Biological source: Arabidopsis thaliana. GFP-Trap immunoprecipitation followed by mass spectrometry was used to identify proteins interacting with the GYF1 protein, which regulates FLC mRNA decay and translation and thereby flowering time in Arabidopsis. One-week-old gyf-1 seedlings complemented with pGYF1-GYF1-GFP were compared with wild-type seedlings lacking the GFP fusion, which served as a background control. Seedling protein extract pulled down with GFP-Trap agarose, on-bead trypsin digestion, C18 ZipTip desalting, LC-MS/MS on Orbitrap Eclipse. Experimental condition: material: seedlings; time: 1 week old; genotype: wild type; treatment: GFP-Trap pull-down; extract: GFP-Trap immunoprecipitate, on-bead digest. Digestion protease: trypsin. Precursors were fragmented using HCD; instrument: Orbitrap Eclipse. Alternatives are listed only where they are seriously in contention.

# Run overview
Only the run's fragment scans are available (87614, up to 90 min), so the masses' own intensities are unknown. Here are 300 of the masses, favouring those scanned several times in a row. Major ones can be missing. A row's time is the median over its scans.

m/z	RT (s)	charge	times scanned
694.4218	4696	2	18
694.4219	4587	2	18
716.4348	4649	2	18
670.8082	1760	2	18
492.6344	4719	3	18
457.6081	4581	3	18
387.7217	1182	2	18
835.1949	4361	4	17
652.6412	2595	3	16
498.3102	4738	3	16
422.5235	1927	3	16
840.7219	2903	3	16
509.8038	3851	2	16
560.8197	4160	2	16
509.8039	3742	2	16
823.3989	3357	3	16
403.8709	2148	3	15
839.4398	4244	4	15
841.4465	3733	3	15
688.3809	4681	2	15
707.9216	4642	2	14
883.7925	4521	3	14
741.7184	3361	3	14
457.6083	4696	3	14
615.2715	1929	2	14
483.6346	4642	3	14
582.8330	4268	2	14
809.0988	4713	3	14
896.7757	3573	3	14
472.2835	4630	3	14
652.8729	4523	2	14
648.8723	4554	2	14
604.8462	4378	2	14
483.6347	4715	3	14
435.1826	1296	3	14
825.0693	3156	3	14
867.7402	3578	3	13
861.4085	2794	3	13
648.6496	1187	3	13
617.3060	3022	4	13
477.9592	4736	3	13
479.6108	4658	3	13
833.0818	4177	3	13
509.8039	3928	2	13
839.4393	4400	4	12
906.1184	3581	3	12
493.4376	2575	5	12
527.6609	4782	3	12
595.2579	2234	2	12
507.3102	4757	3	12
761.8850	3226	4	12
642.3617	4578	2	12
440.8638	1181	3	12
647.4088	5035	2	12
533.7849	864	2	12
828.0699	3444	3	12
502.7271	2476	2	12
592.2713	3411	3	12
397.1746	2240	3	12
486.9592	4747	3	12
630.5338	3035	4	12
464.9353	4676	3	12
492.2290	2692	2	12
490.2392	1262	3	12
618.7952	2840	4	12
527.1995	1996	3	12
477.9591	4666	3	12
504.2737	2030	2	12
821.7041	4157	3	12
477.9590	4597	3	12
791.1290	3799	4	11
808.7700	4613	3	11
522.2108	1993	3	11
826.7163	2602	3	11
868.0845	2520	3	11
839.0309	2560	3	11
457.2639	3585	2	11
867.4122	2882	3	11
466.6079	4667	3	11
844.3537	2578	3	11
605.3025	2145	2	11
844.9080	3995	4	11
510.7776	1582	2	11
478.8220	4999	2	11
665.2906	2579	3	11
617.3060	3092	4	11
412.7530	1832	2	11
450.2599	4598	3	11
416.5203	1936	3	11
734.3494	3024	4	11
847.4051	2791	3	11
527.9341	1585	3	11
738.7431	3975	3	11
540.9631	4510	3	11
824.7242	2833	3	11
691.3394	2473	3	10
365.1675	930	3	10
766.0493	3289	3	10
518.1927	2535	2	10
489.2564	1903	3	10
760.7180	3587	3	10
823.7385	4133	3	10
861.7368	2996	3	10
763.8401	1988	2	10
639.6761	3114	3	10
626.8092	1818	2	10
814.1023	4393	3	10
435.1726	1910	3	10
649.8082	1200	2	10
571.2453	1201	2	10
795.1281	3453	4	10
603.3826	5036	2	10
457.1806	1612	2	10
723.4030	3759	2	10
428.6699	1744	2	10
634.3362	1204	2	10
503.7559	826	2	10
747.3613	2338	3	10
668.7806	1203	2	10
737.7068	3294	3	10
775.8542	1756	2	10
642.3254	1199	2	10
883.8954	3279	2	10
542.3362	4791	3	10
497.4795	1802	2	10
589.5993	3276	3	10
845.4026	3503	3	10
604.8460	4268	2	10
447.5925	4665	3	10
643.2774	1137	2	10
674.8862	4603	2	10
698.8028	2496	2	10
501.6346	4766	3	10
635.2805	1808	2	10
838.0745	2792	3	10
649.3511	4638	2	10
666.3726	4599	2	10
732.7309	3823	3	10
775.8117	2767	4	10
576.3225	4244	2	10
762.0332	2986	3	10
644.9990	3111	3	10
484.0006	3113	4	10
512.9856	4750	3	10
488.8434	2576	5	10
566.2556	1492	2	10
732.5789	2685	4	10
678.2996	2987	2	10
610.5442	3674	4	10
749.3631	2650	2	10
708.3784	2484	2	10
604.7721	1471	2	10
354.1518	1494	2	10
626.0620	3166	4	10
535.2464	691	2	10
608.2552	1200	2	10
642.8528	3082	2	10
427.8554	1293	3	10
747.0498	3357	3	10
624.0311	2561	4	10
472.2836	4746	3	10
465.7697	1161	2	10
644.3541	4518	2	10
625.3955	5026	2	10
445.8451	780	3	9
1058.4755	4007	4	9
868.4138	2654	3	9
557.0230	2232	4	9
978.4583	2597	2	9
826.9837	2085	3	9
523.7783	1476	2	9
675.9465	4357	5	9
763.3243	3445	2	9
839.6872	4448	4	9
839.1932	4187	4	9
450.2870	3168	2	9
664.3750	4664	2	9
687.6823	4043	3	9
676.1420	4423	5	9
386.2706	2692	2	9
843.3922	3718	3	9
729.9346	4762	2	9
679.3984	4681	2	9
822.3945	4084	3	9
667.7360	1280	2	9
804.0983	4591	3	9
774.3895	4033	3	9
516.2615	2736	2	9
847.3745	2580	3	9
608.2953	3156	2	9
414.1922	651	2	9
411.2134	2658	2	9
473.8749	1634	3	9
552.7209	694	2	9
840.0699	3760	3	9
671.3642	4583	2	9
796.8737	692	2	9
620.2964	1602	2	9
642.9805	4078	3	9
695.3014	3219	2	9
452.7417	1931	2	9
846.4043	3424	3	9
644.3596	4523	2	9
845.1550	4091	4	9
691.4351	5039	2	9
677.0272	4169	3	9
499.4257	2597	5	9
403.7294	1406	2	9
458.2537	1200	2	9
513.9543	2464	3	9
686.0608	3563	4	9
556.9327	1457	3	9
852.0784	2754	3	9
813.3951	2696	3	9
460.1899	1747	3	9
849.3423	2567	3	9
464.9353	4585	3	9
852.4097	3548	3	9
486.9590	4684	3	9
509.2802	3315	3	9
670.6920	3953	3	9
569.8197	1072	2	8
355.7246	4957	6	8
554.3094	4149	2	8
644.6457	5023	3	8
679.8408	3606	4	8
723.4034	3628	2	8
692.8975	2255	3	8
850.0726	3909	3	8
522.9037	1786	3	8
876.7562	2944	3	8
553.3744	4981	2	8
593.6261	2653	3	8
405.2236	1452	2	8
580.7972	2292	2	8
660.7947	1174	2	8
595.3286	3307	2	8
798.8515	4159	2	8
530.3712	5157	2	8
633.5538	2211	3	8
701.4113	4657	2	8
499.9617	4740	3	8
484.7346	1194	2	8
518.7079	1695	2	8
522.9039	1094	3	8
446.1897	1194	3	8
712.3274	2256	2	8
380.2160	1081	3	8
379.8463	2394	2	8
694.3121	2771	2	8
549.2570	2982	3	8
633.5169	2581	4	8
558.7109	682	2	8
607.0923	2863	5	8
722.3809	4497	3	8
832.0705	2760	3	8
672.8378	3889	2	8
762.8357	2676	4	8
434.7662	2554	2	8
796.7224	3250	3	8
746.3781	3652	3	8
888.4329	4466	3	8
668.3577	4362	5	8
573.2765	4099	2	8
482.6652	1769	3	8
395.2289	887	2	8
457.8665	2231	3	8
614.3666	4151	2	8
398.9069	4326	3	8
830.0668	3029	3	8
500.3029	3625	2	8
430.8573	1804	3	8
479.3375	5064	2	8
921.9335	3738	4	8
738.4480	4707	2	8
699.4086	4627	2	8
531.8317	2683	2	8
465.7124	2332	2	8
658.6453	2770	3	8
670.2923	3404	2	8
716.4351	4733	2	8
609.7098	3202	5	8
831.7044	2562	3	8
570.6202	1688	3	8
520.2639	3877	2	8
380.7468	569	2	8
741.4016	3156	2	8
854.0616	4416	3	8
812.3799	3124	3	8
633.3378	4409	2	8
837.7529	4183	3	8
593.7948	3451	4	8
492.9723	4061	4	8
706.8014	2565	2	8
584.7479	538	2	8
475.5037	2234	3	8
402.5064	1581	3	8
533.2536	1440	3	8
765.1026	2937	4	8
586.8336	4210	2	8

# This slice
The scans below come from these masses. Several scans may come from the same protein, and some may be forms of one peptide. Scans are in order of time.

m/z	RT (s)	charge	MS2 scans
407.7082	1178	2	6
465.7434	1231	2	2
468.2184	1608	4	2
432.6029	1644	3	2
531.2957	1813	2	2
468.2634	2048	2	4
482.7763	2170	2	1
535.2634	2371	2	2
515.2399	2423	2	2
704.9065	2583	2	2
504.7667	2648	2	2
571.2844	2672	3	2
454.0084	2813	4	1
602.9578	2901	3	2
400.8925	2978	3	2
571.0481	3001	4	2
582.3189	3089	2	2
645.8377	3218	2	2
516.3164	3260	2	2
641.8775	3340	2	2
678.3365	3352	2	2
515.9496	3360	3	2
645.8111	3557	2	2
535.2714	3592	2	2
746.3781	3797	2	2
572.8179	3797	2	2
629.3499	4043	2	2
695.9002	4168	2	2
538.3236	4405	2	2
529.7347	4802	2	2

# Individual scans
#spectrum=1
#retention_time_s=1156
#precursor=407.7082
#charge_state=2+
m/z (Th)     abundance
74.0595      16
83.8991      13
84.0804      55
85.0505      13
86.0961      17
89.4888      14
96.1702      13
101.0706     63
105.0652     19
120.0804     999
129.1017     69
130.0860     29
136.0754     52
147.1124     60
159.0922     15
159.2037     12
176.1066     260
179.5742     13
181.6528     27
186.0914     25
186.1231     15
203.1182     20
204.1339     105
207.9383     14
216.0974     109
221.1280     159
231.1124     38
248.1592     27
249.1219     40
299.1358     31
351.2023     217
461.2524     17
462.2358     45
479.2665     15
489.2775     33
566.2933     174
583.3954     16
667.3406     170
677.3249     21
Candidate sequences:
* FTSQFGK (99%)
Protein: Phenylalanine--tRNA ligase, chloroplastic/mitochondrial (At3g58140, Q94K73)
Marked peaks: 74.0595 -> immonium T; 84.0804 -> immonium K-NH3; 101.0706 -> immonium Q; 120.0804 -> immonium F; 129.1017 -> y_1-H2O; 130.0860 -> y_1-NH3; 147.1124 -> y_1; 186.1231 -> y_2-H2O; 204.1339 -> y_2; 216.0974 -> int(SQ); 221.1280 -> a_2; 231.1124 -> b_2-H2O; 249.1219 -> b_2; 351.2023 -> y_3; 461.2524 -> y_4-H2O; 462.2358 -> y_4-NH3; 566.2933 -> y_5; 667.3406 -> y_6

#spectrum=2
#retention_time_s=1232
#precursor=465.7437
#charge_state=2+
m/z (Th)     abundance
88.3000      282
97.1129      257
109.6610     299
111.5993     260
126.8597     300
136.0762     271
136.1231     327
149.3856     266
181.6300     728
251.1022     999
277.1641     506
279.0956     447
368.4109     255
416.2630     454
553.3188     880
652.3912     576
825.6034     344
Candidate sequences:
* DYVHQLR (95%)
Protein: Mitogen-activated protein kinase 4 (MPK4, Q39024) (or a close relative)
Marked peaks: 136.0762 -> immonium Y; 251.1022 -> a_2; 277.1641 -> y_4²⁺; 279.0956 -> b_2; 416.2630 -> y_3; 553.3188 -> y_4; 652.3912 -> y_5

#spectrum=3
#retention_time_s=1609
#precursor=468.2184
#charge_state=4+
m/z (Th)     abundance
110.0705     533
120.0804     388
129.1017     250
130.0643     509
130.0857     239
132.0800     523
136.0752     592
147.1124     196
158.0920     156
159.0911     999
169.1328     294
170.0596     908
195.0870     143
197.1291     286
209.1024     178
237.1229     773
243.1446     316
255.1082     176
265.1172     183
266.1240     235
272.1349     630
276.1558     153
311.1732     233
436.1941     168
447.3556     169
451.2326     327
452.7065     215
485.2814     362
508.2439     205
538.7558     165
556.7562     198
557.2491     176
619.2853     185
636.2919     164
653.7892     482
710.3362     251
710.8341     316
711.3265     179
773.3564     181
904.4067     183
Candidate sequences:
* WTYLGHAHMHQMTEK (99%)
Protein: FGGY carbohydrate kinase domain-containing protein (C24_LOCUS19723, A0A5S9XZF4)
Marked peaks: 110.0705 -> immonium H; 129.1017 -> y_1-H2O; 130.0857 -> y_1-NH3; 136.0752 -> immonium Y; 147.1124 -> y_1; 159.0911 -> immonium W; 266.1240 -> int(GHA); 276.1558 -> y_2; 436.1941 -> y_11³⁺; 452.7065 -> y_7²⁺; 508.2439 -> y_4; 556.7562 -> y_9²⁺; 619.2853 -> y_5-NH3; 636.2919 -> y_5; 653.7892 -> y_11²⁺; 710.3362 -> y_12²⁺; 710.8341 -> y_12²⁺ M+1; 773.3564 -> y_6; 904.4067 -> y_7

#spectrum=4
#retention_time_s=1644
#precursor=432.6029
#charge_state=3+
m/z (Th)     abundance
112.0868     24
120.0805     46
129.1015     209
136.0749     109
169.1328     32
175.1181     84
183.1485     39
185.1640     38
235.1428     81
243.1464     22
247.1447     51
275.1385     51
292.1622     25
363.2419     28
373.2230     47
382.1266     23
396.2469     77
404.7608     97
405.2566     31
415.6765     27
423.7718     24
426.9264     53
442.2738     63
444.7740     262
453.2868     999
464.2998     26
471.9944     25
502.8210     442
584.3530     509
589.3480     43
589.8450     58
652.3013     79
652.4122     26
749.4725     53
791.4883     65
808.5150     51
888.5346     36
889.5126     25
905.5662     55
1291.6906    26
Candidate sequences:
* KYVPPLRPIGR (80%)
* KYVPPIRPIGR (20%)
Protein: Mitogen-activated protein kinase 4 (MPK4, Q39024) (or a close relative)
Marked peaks for the leading candidate: 112.0868 -> immonium R-NH3; 136.0749 -> immonium Y; 175.1181 -> y_1; 275.1385 -> b_2-NH3; 292.1622 -> b_2; 363.2419 -> a_3; 373.2230 -> b_3-H2O; 396.2469 -> y_7-NH3²⁺; 404.7608 -> y_7²⁺; 426.9264 -> precursor-NH3³⁺; 442.2738 -> y_4; 444.7740 -> y_8-NH3²⁺; 453.2868 -> y_8²⁺; 464.2998 -> int(PPLR); 502.8210 -> y_9²⁺; 584.3530 -> y_10²⁺; 791.4883 -> y_7-NH3; 808.5150 -> y_7; 888.5346 -> y_8-NH3; 905.5662 -> y_8

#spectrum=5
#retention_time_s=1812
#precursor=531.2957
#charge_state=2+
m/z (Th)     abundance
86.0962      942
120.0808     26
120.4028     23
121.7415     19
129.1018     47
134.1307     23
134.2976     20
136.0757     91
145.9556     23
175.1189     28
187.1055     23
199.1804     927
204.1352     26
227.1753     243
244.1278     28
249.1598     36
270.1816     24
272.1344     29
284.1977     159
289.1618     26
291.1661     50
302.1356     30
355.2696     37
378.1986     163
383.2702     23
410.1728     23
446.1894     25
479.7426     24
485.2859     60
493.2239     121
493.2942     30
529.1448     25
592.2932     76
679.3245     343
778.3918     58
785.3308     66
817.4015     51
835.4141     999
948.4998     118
Candidate sequences:
* IIGVSVDSSGK (99%)
Protein: Glycine dehydrogenase (decarboxylating) 2, mitochondrial (GLDP2, O80988)
Marked peaks: 86.0962 -> immonium L/I; 129.1018 -> y_1-H2O; 187.1055 -> y_2-NH3; 199.1804 -> a_2; 204.1352 -> y_2; 227.1753 -> b_2; 244.1278 -> int(GVS); 270.1816 -> int(IGV); 284.1977 -> b_3; 291.1661 -> y_3; 302.1356 -> int(SVD); 378.1986 -> y_4; 493.2239 -> y_5; 592.2932 -> y_6; 679.3245 -> y_7; 778.3918 -> y_8; 817.4015 -> y_9-H2O; 835.4141 -> y_9; 948.4998 -> y_10

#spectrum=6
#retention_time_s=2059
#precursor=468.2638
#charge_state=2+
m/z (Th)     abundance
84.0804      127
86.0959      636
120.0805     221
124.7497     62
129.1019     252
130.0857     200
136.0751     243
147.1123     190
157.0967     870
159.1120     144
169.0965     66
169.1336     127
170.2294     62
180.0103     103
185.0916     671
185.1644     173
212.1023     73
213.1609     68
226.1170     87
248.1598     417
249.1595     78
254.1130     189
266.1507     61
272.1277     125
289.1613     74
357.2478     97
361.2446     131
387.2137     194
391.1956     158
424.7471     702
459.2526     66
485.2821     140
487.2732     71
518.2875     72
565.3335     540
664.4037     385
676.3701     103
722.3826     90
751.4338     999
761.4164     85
Candidate sequences:
* SPSVGFITK (99%)
Protein: Ubiquitin-conjugating enzyme E2 4 (UBC4, P42748) (or a close relative)
Marked peaks: 84.0804 -> immonium K-NH3; 86.0959 -> immonium L/I; 120.0805 -> immonium F; 129.1019 -> y_1-H2O; 130.0857 -> y_1-NH3; 147.1123 -> y_1; 157.0967 -> a_2; 185.0916 -> b_2; 248.1598 -> y_2; 254.1130 -> b_3-H2O; 361.2446 -> y_3; 391.1956 -> int(SVGF); 424.7471 -> y_8²⁺; 459.2526 -> precursor-H2O²⁺; 565.3335 -> y_5; 664.4037 -> y_6; 751.4338 -> y_7

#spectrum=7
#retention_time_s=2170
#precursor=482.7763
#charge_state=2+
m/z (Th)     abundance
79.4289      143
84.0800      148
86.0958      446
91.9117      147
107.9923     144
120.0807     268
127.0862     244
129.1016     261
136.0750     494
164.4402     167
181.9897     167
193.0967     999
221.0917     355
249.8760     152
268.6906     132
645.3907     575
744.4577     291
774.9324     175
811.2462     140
Candidate sequences:
* GYVNASLIK (60%)
Protein: Protein-tyrosine-phosphatase PTP1 (PTP1, O82656), if the peptide is right
Marked peaks: 84.0800 -> immonium K-NH3; 86.0958 -> immonium L/I; 129.1016 -> y_1-H2O; 136.0750 -> immonium Y; 193.0967 -> a_2; 221.0917 -> b_2; 645.3907 -> y_6; 744.4577 -> y_7

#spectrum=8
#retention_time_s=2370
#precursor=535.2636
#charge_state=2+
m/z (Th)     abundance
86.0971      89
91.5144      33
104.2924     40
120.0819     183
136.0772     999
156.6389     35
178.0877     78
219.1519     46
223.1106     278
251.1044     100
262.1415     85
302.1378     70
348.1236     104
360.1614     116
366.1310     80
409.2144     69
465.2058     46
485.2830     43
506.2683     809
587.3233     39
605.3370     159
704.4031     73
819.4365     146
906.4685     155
Candidate sequences:
* YSDVVPFDK (99%)
Protein: Protein-tyrosine-phosphatase PTP1 (PTP1, O82656)
Marked peaks: 120.0819 -> immonium F; 136.0772 -> immonium Y; 223.1106 -> a_2; 251.1044 -> b_2; 262.1415 -> y_2; 302.1378 -> int(SDV); 348.1236 -> b_3-H2O; 360.1614 -> int(PFD); 366.1310 -> b_3; 409.2144 -> y_3; 465.2058 -> b_4; 506.2683 -> y_4; 587.3233 -> y_5-H2O; 605.3370 -> y_5; 704.4031 -> y_6; 819.4365 -> y_7; 906.4685 -> y_8

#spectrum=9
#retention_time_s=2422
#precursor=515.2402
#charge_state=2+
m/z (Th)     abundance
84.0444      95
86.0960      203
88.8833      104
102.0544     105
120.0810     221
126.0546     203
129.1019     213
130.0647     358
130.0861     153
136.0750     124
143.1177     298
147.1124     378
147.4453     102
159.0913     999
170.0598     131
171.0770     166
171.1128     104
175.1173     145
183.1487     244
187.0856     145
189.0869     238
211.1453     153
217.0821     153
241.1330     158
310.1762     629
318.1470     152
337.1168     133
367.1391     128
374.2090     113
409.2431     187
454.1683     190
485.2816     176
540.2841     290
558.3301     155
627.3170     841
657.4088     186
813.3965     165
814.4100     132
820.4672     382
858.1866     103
Candidate sequences:
* ESWSMVYK (99%)
Protein: FGGY carbohydrate kinase domain-containing protein (C24_LOCUS19723, A0A5S9XZF4)
Marked peaks: 84.0444 -> immonium E-H2O; 102.0544 -> a_1; 129.1019 -> y_1-H2O; 130.0861 -> y_1-NH3; 136.0750 -> immonium Y; 147.1124 -> y_1; 159.0913 -> immonium W; 189.0869 -> a_2; 217.0821 -> b_2; 310.1762 -> y_2; 318.1470 -> int(SMV); 409.2431 -> y_3; 540.2841 -> y_4; 627.3170 -> y_5; 813.3965 -> y_6

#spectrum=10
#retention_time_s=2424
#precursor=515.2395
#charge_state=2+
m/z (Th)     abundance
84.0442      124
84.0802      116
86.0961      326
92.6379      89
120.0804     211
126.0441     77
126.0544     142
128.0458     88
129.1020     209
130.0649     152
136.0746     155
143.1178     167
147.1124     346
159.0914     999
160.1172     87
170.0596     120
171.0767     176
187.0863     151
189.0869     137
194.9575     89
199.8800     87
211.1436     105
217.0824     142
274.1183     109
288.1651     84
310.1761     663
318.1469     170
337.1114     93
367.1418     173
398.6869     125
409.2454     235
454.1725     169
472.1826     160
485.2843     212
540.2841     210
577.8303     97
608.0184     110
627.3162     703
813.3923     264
Same precursor as scan 9 and at about the same time. The peaks in common include that scan's b_2, y_1, y_2, y_3, y_4, y_5 and y_6.
Candidate sequences:
* ESWSMVYK (99%)
Protein: FGGY carbohydrate kinase domain-containing protein (C24_LOCUS19723, A0A5S9XZF4)
Marked peaks: 84.0442 -> immonium E-H2O; 84.0802 -> immonium K-NH3; 129.1020 -> y_1-H2O; 136.0746 -> immonium Y; 147.1124 -> y_1; 159.0914 -> immonium W; 189.0869 -> a_2; 217.0824 -> b_2; 274.1183 -> int(SW); 310.1761 -> y_2; 318.1469 -> int(SMV); 398.6869 -> y_6-NH3²⁺; 409.2454 -> y_3; 472.1826 -> b_4-H2O; 540.2841 -> y_4; 627.3162 -> y_5; 813.3923 -> y_6

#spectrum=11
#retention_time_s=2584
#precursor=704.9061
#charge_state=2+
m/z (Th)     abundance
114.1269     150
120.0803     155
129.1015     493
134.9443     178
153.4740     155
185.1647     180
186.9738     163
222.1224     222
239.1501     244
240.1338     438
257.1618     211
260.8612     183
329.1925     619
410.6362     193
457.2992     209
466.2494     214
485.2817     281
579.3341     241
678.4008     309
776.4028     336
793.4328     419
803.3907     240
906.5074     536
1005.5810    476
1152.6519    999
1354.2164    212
Candidate sequences:
* KQFVIDVLHPGR (99%)
Protein: Small ribosomal subunit protein eS24z (RPS24A, Q9SS17) (or a close relative)
Marked peaks: 120.0803 -> immonium F; 239.1501 -> b_2-H2O; 240.1338 -> b_2-NH3; 257.1618 -> b_2; 329.1925 -> y_3; 466.2494 -> y_4; 485.2817 -> b_4-H2O; 579.3341 -> y_5; 678.4008 -> y_6; 776.4028 -> y_7-NH3; 793.4328 -> y_7; 906.5074 -> y_8; 1005.5810 -> y_9; 1152.6519 -> y_10

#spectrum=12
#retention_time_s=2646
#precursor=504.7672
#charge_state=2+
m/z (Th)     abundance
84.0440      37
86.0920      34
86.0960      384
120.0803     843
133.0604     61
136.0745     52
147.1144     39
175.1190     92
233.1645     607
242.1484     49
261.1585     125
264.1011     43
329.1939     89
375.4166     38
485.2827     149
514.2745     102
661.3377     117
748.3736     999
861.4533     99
Candidate sequences:
* FLSFNAGPR (99%)
Protein: Uncharacterized protein (AN1_LOCUS20813, A0A654FX26)
Marked peaks: 86.0960 -> immonium L/I; 120.0803 -> immonium F; 175.1190 -> y_1; 233.1645 -> a_2; 261.1585 -> b_2; 329.1939 -> y_3; 514.2745 -> y_5; 661.3377 -> y_6; 748.3736 -> y_7; 861.4533 -> y_8

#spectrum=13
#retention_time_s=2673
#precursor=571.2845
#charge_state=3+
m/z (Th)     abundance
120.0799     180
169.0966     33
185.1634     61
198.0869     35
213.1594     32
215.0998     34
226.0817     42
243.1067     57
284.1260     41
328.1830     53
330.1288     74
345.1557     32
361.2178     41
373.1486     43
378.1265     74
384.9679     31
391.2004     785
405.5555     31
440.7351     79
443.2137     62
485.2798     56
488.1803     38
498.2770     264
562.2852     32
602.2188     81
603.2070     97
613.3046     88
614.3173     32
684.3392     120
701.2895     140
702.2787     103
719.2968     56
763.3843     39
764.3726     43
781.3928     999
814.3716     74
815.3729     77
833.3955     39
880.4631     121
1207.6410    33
Candidate sequences:
* QNFDDVLVPADHVSR (99%)
Protein: Phenylalanine--tRNA ligase, chloroplastic/mitochondrial (At3g58140, Q94K73)
Marked peaks: 120.0799 -> immonium F; 169.0966 -> int(PA); 185.1634 -> int(VL-CO); 213.1594 -> int(VL); 215.0998 -> int(DV); 226.0817 -> b_2-NH3; 243.1067 -> b_2; 284.1260 -> int(PAD); 328.1830 -> int(DVL); 330.1288 -> int(DDV); 361.2178 -> y_3; 373.1486 -> b_3-NH3; 378.1265 -> int(FDD); 391.2004 -> y_7²⁺; 440.7351 -> y_8²⁺; 443.2137 -> int(DDVL); 488.1803 -> b_4-NH3; 498.2770 -> y_4; 602.2188 -> b_5-H2O; 603.2070 -> b_5-NH3; 613.3046 -> y_5; 684.3392 -> y_6; 701.2895 -> b_6-H2O; 702.2787 -> b_6-NH3; 719.2968 -> b_6; 763.3843 -> y_7-H2O; 764.3726 -> y_7-NH3; 781.3928 -> y_7; 814.3716 -> b_7-H2O; 815.3729 -> b_7-H2O M+1; 880.4631 -> y_8; 1207.6410 -> y_11

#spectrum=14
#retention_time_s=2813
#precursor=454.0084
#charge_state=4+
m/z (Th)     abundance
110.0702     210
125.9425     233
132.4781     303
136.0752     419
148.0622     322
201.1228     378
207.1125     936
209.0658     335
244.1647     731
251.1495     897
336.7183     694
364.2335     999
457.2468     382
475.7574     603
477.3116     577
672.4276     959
Candidate sequences:
* LHLIADTVGHVHLYPK (90%)
Protein: ER membrane protein complex subunit 1 (AT9943_LOCUS18901, A0A7G2FBW7)
Marked peaks: 110.0702 -> immonium H; 136.0752 -> immonium Y; 201.1228 -> int(TV); 244.1647 -> y_2; 251.1495 -> b_2; 364.2335 -> b_3; 475.7574 -> y_8²⁺; 477.3116 -> b_4

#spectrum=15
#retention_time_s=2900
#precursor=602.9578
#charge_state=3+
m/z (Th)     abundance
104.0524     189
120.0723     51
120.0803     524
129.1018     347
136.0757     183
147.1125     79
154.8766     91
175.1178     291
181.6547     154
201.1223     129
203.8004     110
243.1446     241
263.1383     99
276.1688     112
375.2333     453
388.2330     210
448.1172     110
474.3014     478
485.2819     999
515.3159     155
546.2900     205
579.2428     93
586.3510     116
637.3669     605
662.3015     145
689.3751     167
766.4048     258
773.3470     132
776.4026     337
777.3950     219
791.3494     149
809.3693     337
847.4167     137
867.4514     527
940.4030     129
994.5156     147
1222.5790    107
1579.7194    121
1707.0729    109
Candidate sequences:
* TKSETDFMTEYVVTR (99%)
Protein: Mitogen-activated protein kinase 4 (MPK4, Q39024) (or a close relative)
Marked peaks: 104.0524 -> immonium M; 120.0803 -> immonium F; 136.0757 -> immonium Y; 175.1178 -> y_1; 201.1223 -> int(VT); 263.1383 -> int(YV); 276.1688 -> y_2; 375.2333 -> y_3; 474.3014 -> y_4; 637.3669 -> y_5; 662.3015 -> b_6; 766.4048 -> y_6; 791.3494 -> b_7-H2O; 809.3693 -> b_7; 867.4514 -> y_7; 940.4030 -> b_8

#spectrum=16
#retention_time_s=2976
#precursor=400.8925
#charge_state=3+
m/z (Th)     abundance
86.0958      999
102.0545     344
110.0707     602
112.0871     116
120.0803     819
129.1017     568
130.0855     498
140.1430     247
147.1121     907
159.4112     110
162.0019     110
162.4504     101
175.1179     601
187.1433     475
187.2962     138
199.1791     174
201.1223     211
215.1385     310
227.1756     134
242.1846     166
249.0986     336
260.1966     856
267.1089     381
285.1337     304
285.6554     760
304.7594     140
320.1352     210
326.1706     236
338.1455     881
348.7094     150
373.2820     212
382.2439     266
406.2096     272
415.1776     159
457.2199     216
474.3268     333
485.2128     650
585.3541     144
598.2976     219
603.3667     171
Candidate sequences:
* AEHFLETLIK (99%)
Protein: Uncharacterized protein (At2g21385, A0A654EUS8)
Marked peaks: 86.0958 -> immonium L/I; 102.0545 -> immonium E; 110.0707 -> immonium H; 120.0803 -> immonium F; 129.1017 -> y_1-H2O; 130.0855 -> y_1-NH3; 147.1121 -> y_1; 187.1433 -> y_3²⁺; 199.1791 -> int(LI-CO); 215.1385 -> int(TL); 227.1756 -> int(LI); 242.1846 -> y_2-H2O; 249.0986 -> int(EH-H2O); 260.1966 -> y_2; 267.1089 -> int(EH); 285.1337 -> int(HF); 320.1352 -> b_3-H2O; 338.1455 -> b_3; 373.2820 -> y_3; 457.2199 -> a_4; 474.3268 -> y_4; 485.2128 -> b_4; 585.3541 -> y_5-H2O; 598.2976 -> b_5; 603.3667 -> y_5

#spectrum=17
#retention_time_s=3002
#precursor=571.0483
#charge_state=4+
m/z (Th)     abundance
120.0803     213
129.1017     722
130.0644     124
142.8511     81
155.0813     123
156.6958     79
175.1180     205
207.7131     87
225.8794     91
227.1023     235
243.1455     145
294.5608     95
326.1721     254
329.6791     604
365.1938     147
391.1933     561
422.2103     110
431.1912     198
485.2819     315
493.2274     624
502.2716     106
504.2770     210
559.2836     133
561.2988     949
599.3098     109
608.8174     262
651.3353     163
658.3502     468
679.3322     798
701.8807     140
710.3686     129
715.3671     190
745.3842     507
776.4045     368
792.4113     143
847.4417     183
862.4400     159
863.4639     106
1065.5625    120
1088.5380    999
Candidate sequences:
* INHGAWISSVKPEFGPGISER (99%)
Protein: Amidase 1 (AMI1, Q9FR37)
Marked peaks: 120.0803 -> immonium F; 155.0813 -> int(GP); 175.1180 -> y_1; 227.1023 -> int(PE); 329.6791 -> y_6²⁺; 365.1938 -> b_3; 391.1933 -> y_3; 422.2103 -> b_4; 431.1912 -> int(PEFG); 504.2770 -> y_4; 561.2988 -> y_5; 608.8174 -> y_11²⁺; 651.3353 -> a_6; 658.3502 -> y_6; 679.3322 -> b_6; 701.8807 -> y_13²⁺; 710.3686 -> b_13²⁺; 715.3671 -> y_7; 745.3842 -> y_14²⁺; 792.4113 -> b_7; 862.4400 -> y_8; 1065.5625 -> b_10; 1088.5380 -> y_10

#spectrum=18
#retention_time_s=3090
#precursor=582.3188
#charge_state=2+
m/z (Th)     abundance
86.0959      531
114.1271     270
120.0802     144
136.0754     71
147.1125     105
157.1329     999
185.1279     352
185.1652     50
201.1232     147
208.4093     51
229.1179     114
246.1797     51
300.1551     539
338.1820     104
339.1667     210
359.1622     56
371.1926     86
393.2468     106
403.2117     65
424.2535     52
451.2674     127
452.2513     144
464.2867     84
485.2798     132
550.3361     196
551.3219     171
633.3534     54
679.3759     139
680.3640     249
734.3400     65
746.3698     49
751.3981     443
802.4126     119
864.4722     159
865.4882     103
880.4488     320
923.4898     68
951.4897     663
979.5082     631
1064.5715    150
Candidate sequences:
* AIDLAESAFVK (99%)
Protein: Anthranilate synthase alpha subunit 1, chloroplastic (ASA1, P32068)
Marked peaks: 86.0959 -> immonium L/I; 120.0802 -> immonium F; 147.1125 -> y_1; 157.1329 -> a_2; 185.1279 -> b_2; 201.1232 -> int(ID-CO); 229.1179 -> int(ID); 246.1797 -> y_2; 300.1551 -> b_3; 393.2468 -> y_3; 464.2867 -> y_4; 551.3219 -> y_5; 680.3640 -> y_6; 751.3981 -> y_7; 864.4722 -> y_8; 979.5082 -> y_9

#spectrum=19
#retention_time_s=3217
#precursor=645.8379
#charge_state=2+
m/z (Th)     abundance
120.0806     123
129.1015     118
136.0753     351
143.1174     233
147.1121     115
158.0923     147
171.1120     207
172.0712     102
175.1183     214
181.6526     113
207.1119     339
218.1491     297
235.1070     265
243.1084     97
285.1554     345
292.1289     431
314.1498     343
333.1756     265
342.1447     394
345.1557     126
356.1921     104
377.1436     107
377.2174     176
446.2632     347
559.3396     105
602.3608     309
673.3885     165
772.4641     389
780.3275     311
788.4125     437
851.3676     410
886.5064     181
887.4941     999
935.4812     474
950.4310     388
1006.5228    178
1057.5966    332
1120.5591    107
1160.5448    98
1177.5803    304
Candidate sequences:
* IGNAFDNIIDAK (99%)
Protein: Mitogen-activated protein kinase 4 (MPK4, Q39024) (or a close relative)
Marked peaks: 120.0806 -> immonium F; 129.1015 -> y_1-H2O; 143.1174 -> a_2; 147.1121 -> y_1; 171.1120 -> b_2; 218.1491 -> y_2; 243.1084 -> int(GNA); 285.1554 -> b_3; 333.1756 -> y_3; 356.1921 -> b_4; 377.1436 -> int(FDN); 446.2632 -> y_4; 559.3396 -> y_5; 673.3885 -> y_6; 788.4125 -> y_7; 935.4812 -> y_8; 1006.5228 -> y_9; 1120.5591 -> y_10; 1160.5448 -> y_11-NH3; 1177.5803 -> y_11

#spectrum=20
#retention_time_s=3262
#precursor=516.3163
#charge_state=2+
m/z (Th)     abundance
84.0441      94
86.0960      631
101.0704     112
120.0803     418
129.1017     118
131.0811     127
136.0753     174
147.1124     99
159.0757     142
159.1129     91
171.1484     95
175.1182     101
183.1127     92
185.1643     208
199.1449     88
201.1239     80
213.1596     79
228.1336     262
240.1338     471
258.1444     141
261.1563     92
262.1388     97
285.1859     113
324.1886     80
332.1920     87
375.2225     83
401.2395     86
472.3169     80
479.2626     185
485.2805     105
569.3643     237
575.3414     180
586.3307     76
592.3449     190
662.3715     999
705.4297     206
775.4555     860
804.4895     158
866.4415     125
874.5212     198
Candidate sequences:
* GAVVLIFANK (99%)
Protein: ADP-ribosylation factor 3 (ARF3, P40940)
Marked peaks: 86.0960 -> immonium L/I; 101.0704 -> a_2; 120.0803 -> immonium F; 129.1017 -> y_1-H2O; 147.1124 -> y_1; 228.1336 -> b_3; 261.1563 -> y_2; 332.1920 -> y_3; 479.2626 -> y_4; 592.3449 -> y_5; 705.4297 -> y_6; 804.4895 -> y_7
Another precursor seems to contribute: ASVISSLLDK [z=2] - 159.0757 -> b_2; 258.1444 -> b_3; 262.1388 -> y_2; 375.2225 -> y_3; 575.3414 -> y_5; 662.3715 -> y_6; 775.4555 -> y_7; 874.5212 -> y_8

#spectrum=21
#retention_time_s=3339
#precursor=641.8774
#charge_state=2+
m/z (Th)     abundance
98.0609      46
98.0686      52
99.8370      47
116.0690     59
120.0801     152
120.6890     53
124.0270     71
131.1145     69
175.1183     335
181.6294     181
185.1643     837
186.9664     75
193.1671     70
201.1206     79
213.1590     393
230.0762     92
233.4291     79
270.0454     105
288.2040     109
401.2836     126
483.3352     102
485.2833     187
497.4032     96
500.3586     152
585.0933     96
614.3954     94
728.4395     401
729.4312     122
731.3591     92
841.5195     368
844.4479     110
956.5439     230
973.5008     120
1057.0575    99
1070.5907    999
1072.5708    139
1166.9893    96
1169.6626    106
Candidate sequences:
* LVNDLNNVLLR (99%)
Protein: ER membrane protein complex subunit 1 (AT9943_LOCUS18901, A0A7G2FBW7)
Marked peaks: 175.1183 -> y_1; 185.1643 -> a_2; 213.1590 -> b_2; 230.0762 -> int(ND); 288.2040 -> y_2; 401.2836 -> y_3; 483.3352 -> y_4-NH3; 500.3586 -> y_4; 614.3954 -> y_5; 728.4395 -> y_6; 841.5195 -> y_7; 956.5439 -> y_8; 1070.5907 -> y_9; 1169.6626 -> y_10

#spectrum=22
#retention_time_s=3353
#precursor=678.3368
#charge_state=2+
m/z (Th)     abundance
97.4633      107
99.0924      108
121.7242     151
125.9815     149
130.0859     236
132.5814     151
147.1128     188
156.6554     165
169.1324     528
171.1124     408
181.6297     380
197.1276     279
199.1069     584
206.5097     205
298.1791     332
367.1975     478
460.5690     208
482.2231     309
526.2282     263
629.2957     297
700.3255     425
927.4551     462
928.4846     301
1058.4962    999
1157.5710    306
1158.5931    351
Candidate sequences:
* TPVMNLAFDGYK (99%)
Protein: S-adenosyl-L-methionine-dependent methyltransferases superfamily protein (At1g55450, F4I0B5)
Marked peaks: 130.0859 -> y_1-NH3; 147.1128 -> y_1; 169.1324 -> int(PV-CO); 171.1124 -> a_2; 197.1276 -> int(PV); 199.1069 -> b_2; 298.1791 -> b_3; 367.1975 -> y_3; 482.2231 -> y_4; 526.2282 -> b_5-NH3; 629.2957 -> y_5; 700.3255 -> y_6; 927.4551 -> y_8; 1058.4962 -> y_9; 1157.5710 -> y_10

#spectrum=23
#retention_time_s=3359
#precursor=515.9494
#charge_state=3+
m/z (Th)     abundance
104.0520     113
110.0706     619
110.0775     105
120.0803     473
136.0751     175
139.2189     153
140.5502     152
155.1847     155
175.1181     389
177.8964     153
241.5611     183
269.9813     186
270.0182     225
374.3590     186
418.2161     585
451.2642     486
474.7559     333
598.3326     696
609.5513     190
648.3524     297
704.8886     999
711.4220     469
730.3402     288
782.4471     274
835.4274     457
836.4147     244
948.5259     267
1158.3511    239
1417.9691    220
Candidate sequences:
* HLRPEMALFYLR (99%)
Protein: 3-isopropylmalate dehydrogenase 1, chloroplastic (IMDH1, Q9FMT1)
Marked peaks: 104.0520 -> immonium M; 110.0706 -> immonium H; 120.0803 -> immonium F; 136.0751 -> immonium Y; 175.1181 -> y_1; 418.2161 -> b_7²⁺; 451.2642 -> y_3; 474.7559 -> b_8²⁺; 598.3326 -> y_4; 648.3524 -> y_10²⁺; 704.8886 -> y_11²⁺; 711.4220 -> y_5; 782.4471 -> y_6; 835.4274 -> b_7; 948.5259 -> b_8

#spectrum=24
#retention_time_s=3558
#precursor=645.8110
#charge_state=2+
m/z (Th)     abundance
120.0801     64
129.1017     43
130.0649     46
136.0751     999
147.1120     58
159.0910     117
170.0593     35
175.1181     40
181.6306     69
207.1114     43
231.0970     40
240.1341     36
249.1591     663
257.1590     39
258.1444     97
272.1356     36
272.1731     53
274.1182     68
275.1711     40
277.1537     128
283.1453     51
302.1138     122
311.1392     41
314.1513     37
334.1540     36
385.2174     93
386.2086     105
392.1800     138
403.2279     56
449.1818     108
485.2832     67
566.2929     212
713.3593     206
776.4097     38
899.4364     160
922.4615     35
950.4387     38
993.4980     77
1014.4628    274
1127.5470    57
Candidate sequences:
* YLDWFYQQK (99%)
Protein: Glucose-6-phosphate isomerase 1, chloroplastic (PGI1, Q8H103)
Marked peaks: 120.0801 -> immonium F; 129.1017 -> y_1-H2O; 136.0751 -> immonium Y; 147.1120 -> y_1; 159.0910 -> immonium W; 249.1591 -> a_2; 257.1590 -> y_2-H2O; 258.1444 -> y_2-NH3; 274.1182 -> int(DW-CO); 275.1711 -> y_2; 277.1537 -> b_2; 283.1453 -> int(FY-CO); 302.1138 -> int(DW); 311.1392 -> int(FY); 334.1540 -> int(WF); 385.2174 -> y_3-H2O; 392.1800 -> b_3; 403.2279 -> y_3; 449.1818 -> int(DWF); 566.2929 -> y_4; 713.3593 -> y_5; 899.4364 -> y_6; 1014.4628 -> y_7; 1127.5470 -> y_8

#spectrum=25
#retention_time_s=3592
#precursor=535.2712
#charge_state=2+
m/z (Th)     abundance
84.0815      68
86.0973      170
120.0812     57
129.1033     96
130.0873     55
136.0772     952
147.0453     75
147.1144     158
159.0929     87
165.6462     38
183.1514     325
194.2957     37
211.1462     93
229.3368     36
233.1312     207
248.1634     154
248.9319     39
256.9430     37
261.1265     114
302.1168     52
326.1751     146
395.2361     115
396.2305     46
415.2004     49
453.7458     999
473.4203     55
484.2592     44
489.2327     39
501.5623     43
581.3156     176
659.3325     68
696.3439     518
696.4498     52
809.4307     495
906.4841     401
Candidate sequences:
* YPIDWFTK (99%)
Protein: S-adenosyl-L-methionine-dependent methyltransferases superfamily protein (At1g55450, F4I0B5)
Marked peaks: 84.0815 -> immonium K-NH3; 86.0973 -> immonium L/I; 120.0812 -> immonium F; 129.1033 -> y_1-H2O; 130.0873 -> y_1-NH3; 136.0772 -> immonium Y; 147.1144 -> y_1; 159.0929 -> immonium W; 183.1514 -> int(PI-CO); 211.1462 -> int(PI); 233.1312 -> a_2; 248.1634 -> y_2; 261.1265 -> b_2; 302.1168 -> int(DW); 326.1751 -> int(PID); 395.2361 -> y_3; 415.2004 -> int(IDW); 453.7458 -> y_7²⁺; 581.3156 -> y_4; 696.3439 -> y_5; 809.4307 -> y_6; 906.4841 -> y_7

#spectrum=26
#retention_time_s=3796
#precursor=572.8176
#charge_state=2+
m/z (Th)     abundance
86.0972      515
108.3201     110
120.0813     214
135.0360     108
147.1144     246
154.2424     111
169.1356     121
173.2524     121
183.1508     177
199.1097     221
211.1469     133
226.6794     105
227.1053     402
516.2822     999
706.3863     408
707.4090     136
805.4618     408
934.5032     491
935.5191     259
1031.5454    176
Candidate sequences:
* LPEVSLDMLK (99%)
Protein: Bidirectional sugar transporter SWEET11 (SWEET11, Q9SMM5)
Marked peaks: 86.0972 -> immonium L/I; 147.1144 -> y_1; 183.1508 -> a_2; 199.1097 -> int(PE-CO); 211.1469 -> b_2; 227.1053 -> int(PE); 516.2822 -> y_9²⁺; 706.3863 -> y_6; 805.4618 -> y_7; 934.5032 -> y_8

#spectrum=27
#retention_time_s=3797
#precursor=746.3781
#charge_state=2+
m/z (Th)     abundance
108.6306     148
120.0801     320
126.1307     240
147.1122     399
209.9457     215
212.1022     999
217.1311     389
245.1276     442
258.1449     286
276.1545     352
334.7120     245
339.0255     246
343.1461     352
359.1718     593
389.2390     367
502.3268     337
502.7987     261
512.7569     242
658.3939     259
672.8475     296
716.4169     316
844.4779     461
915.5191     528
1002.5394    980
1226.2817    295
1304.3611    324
Candidate sequences:
* FPNMSAGAVDLLEK (99%)
Protein: Mitogen-activated protein kinase 4 (MPK4, Q39024)
Marked peaks: 120.0801 -> immonium F; 147.1122 -> y_1; 212.1022 -> int(PN); 217.1311 -> a_2; 245.1276 -> b_2; 258.1449 -> y_2-H2O; 276.1545 -> y_2; 359.1718 -> b_3; 389.2390 -> y_3; 502.3268 -> y_4; 672.8475 -> y_13²⁺; 716.4169 -> y_6; 844.4779 -> y_8; 915.5191 -> y_9; 1002.5394 -> y_10

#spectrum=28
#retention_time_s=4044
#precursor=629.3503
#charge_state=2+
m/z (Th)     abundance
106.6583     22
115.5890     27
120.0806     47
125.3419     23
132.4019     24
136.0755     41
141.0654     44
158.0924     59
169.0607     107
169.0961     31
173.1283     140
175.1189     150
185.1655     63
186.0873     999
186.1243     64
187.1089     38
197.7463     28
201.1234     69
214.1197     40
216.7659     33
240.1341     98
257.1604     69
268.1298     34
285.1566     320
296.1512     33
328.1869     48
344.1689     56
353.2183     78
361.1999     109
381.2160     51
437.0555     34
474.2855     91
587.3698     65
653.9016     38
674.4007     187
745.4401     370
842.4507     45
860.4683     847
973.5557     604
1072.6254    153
Candidate sequences:
* ANVLDASILWR (99%)
Protein: 3-isopropylmalate dehydrogenase 1, chloroplastic (IMDH1, Q9FMT1) (or a close relative)
Marked peaks: 158.0924 -> a_2; 169.0607 -> b_2-NH3; 173.1283 -> int(SI-CO); 175.1189 -> y_1; 186.0873 -> b_2; 186.1243 -> int(NV-CO); 201.1234 -> int(SI); 214.1197 -> int(NV); 257.1604 -> a_3; 268.1298 -> b_3-NH3; 285.1566 -> b_3; 328.1869 -> int(VLD); 344.1689 -> y_2-NH3; 361.1999 -> y_2; 381.2160 -> b_4-NH3; 474.2855 -> y_3; 587.3698 -> y_4; 674.4007 -> y_5; 745.4401 -> y_6; 842.4507 -> y_7-H2O; 860.4683 -> y_7; 973.5557 -> y_8; 1072.6254 -> y_9

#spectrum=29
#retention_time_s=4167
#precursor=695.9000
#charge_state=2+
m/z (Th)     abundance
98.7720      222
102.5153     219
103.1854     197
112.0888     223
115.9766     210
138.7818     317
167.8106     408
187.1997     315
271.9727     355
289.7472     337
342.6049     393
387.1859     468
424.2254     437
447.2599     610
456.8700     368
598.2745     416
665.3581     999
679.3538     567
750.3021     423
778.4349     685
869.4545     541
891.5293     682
Candidate sequences:
* LSDAILLGAIGGYK (90%)
Protein: 3-isopropylmalate dehydrogenase 1, chloroplastic (IMDH1, Q9FMT1)
Marked peaks: 387.1859 -> b_4; 424.2254 -> y_4; 665.3581 -> y_7; 778.4349 -> y_8; 891.5293 -> y_9

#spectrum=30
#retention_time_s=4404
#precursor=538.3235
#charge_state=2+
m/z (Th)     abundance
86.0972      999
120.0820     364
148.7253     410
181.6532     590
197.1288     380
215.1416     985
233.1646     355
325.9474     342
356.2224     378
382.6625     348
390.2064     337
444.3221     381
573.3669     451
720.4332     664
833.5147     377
Candidate sequences:
* EILFELLAK (99%)
Protein: Glutamyl-tRNA(Gln) amidotransferase subunit B, chloroplastic/mitochondrial (GATB, Q9FV81)
Marked peaks: 86.0972 -> immonium L/I; 120.0820 -> immonium F; 215.1416 -> a_2; 356.2224 -> b_3; 390.2064 -> int(LFE); 444.3221 -> y_4; 573.3669 -> y_5; 720.4332 -> y_6; 833.5147 -> y_7

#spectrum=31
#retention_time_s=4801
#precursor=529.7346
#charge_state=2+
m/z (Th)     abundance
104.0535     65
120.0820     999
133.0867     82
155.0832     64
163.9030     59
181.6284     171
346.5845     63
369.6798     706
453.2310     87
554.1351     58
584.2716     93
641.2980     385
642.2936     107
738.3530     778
Candidate sequences:
* [Acetyl]-MFPGMFMR (99%)
Protein: Mitochondrial import receptor subunit TOM6 homolog (TOM6, Q9XIA7)
Marked peaks: 104.0535 -> immonium M; 120.0820 -> immonium F; 155.0832 -> int(PG); 369.6798 -> y_6²⁺; 453.2310 -> y_3; 584.2716 -> y_4; 641.2980 -> y_5; 738.3530 -> y_6

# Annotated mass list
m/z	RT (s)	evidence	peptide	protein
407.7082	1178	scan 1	FTSQFGK	At3g58140
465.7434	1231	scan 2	DYVHQLR	MPK4 (or a close relative)
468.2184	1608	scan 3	WTYLGHAHMHQMTEK	FGGY carbohydrate kinase domain-containing protein (A0A5S9XZF4)
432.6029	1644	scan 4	KYVPPLRPIGR (I or L uncertain)	MPK4 (or a close relative)
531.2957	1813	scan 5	IIGVSVDSSGK	GLDP2
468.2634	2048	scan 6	SPSVGFITK	UBC4 (or a close relative)
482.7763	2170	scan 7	GYVNASLIK (uncertain)	PTP1, if the peptide is right
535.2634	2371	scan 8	YSDVVPFDK	PTP1
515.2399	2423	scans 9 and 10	ESWSMVYK	FGGY carbohydrate kinase domain-containing protein (A0A5S9XZF4)
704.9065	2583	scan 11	KQFVIDVLHPGR	RPS24A (or a close relative)
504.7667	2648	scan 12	FLSFNAGPR	Uncharacterized protein (A0A654FX26)
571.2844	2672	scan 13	QNFDDVLVPADHVSR	At3g58140
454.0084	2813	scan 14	LHLIADTVGHVHLYPK	ER membrane protein complex subunit 1 (A0A7G2FBW7)
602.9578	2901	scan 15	TKSETDFMTEYVVTR	MPK4 (or a close relative)
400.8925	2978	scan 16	AEHFLETLIK	Uncharacterized protein (A0A654EUS8)
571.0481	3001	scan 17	INHGAWISSVKPEFGPGISER	AMI1
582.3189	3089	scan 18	AIDLAESAFVK	ASA1
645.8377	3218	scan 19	IGNAFDNIIDAK	MPK4 (or a close relative)
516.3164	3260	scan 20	GAVVLIFANK	ARF3
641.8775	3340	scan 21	LVNDLNNVLLR	ER membrane protein complex subunit 1 (A0A7G2FBW7)
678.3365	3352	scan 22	TPVMNLAFDGYK	S-adenosyl-L-methionine-dependent methyltransferases superfamily protein (F4I0B5)
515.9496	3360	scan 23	HLRPEMALFYLR	IMDH1
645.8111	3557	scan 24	YLDWFYQQK	PGI1
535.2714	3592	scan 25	YPIDWFTK	S-adenosyl-L-methionine-dependent methyltransferases superfamily protein (F4I0B5)
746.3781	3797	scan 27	FPNMSAGAVDLLEK	MPK4
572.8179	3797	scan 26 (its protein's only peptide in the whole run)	LPEVSLDMLK	SWEET11 (rests on one peptide)
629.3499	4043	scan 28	ANVLDASILWR	IMDH1 (or a close relative)
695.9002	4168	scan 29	LSDAILLGAIGGYK	IMDH1
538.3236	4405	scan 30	EILFELLAK	GATB
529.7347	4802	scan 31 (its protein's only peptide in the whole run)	[Acetyl]-MFPGMFMR	TOM6 (rests on one peptide)

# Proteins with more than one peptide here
- Scans 1 and 13: 2 peptides of Phenylalanine--tRNA ligase, chloroplastic/mitochondrial (At3g58140, Q94K73). These scans cover residues 130-144 and 321-327 of its 429 residues.
- Scans 2, 4, 15, 19 and 27: 5 peptides of Mitogen-activated protein kinase 4 (MPK4, Q39024). These scans cover residues 41-51, 74-85, 193-207, 248-254 and 295-308 of its 376 residues. 4 of the peptides could also come from a close relative.
- Scans 3, 9 and 10: 2 peptides of FGGY carbohydrate kinase domain-containing protein (C24_LOCUS19723, A0A5S9XZF4). These scans cover residues 163-170 and 197-211 of its 579 residues.
- Scans 14 and 21: 2 peptides of ER membrane protein complex subunit 1 (AT9943_LOCUS18901, A0A7G2FBW7). These scans cover residues 896-906 and 1150-1165 of its 1533 residues.
- Scans 22 and 25: 2 peptides of S-adenosyl-L-methionine-dependent methyltransferases superfamily protein (At1g55450, F4I0B5). These scans cover residues 19-26 and 172-183 of its 320 residues.
- Scans 23, 28 and 29: 3 peptides of 3-isopropylmalate dehydrogenase 1, chloroplastic (IMDH1, Q9FMT1). These scans cover residues 109-122, 129-140 and 237-247 of its 409 residues. 1 of the peptides could also come from a close relative.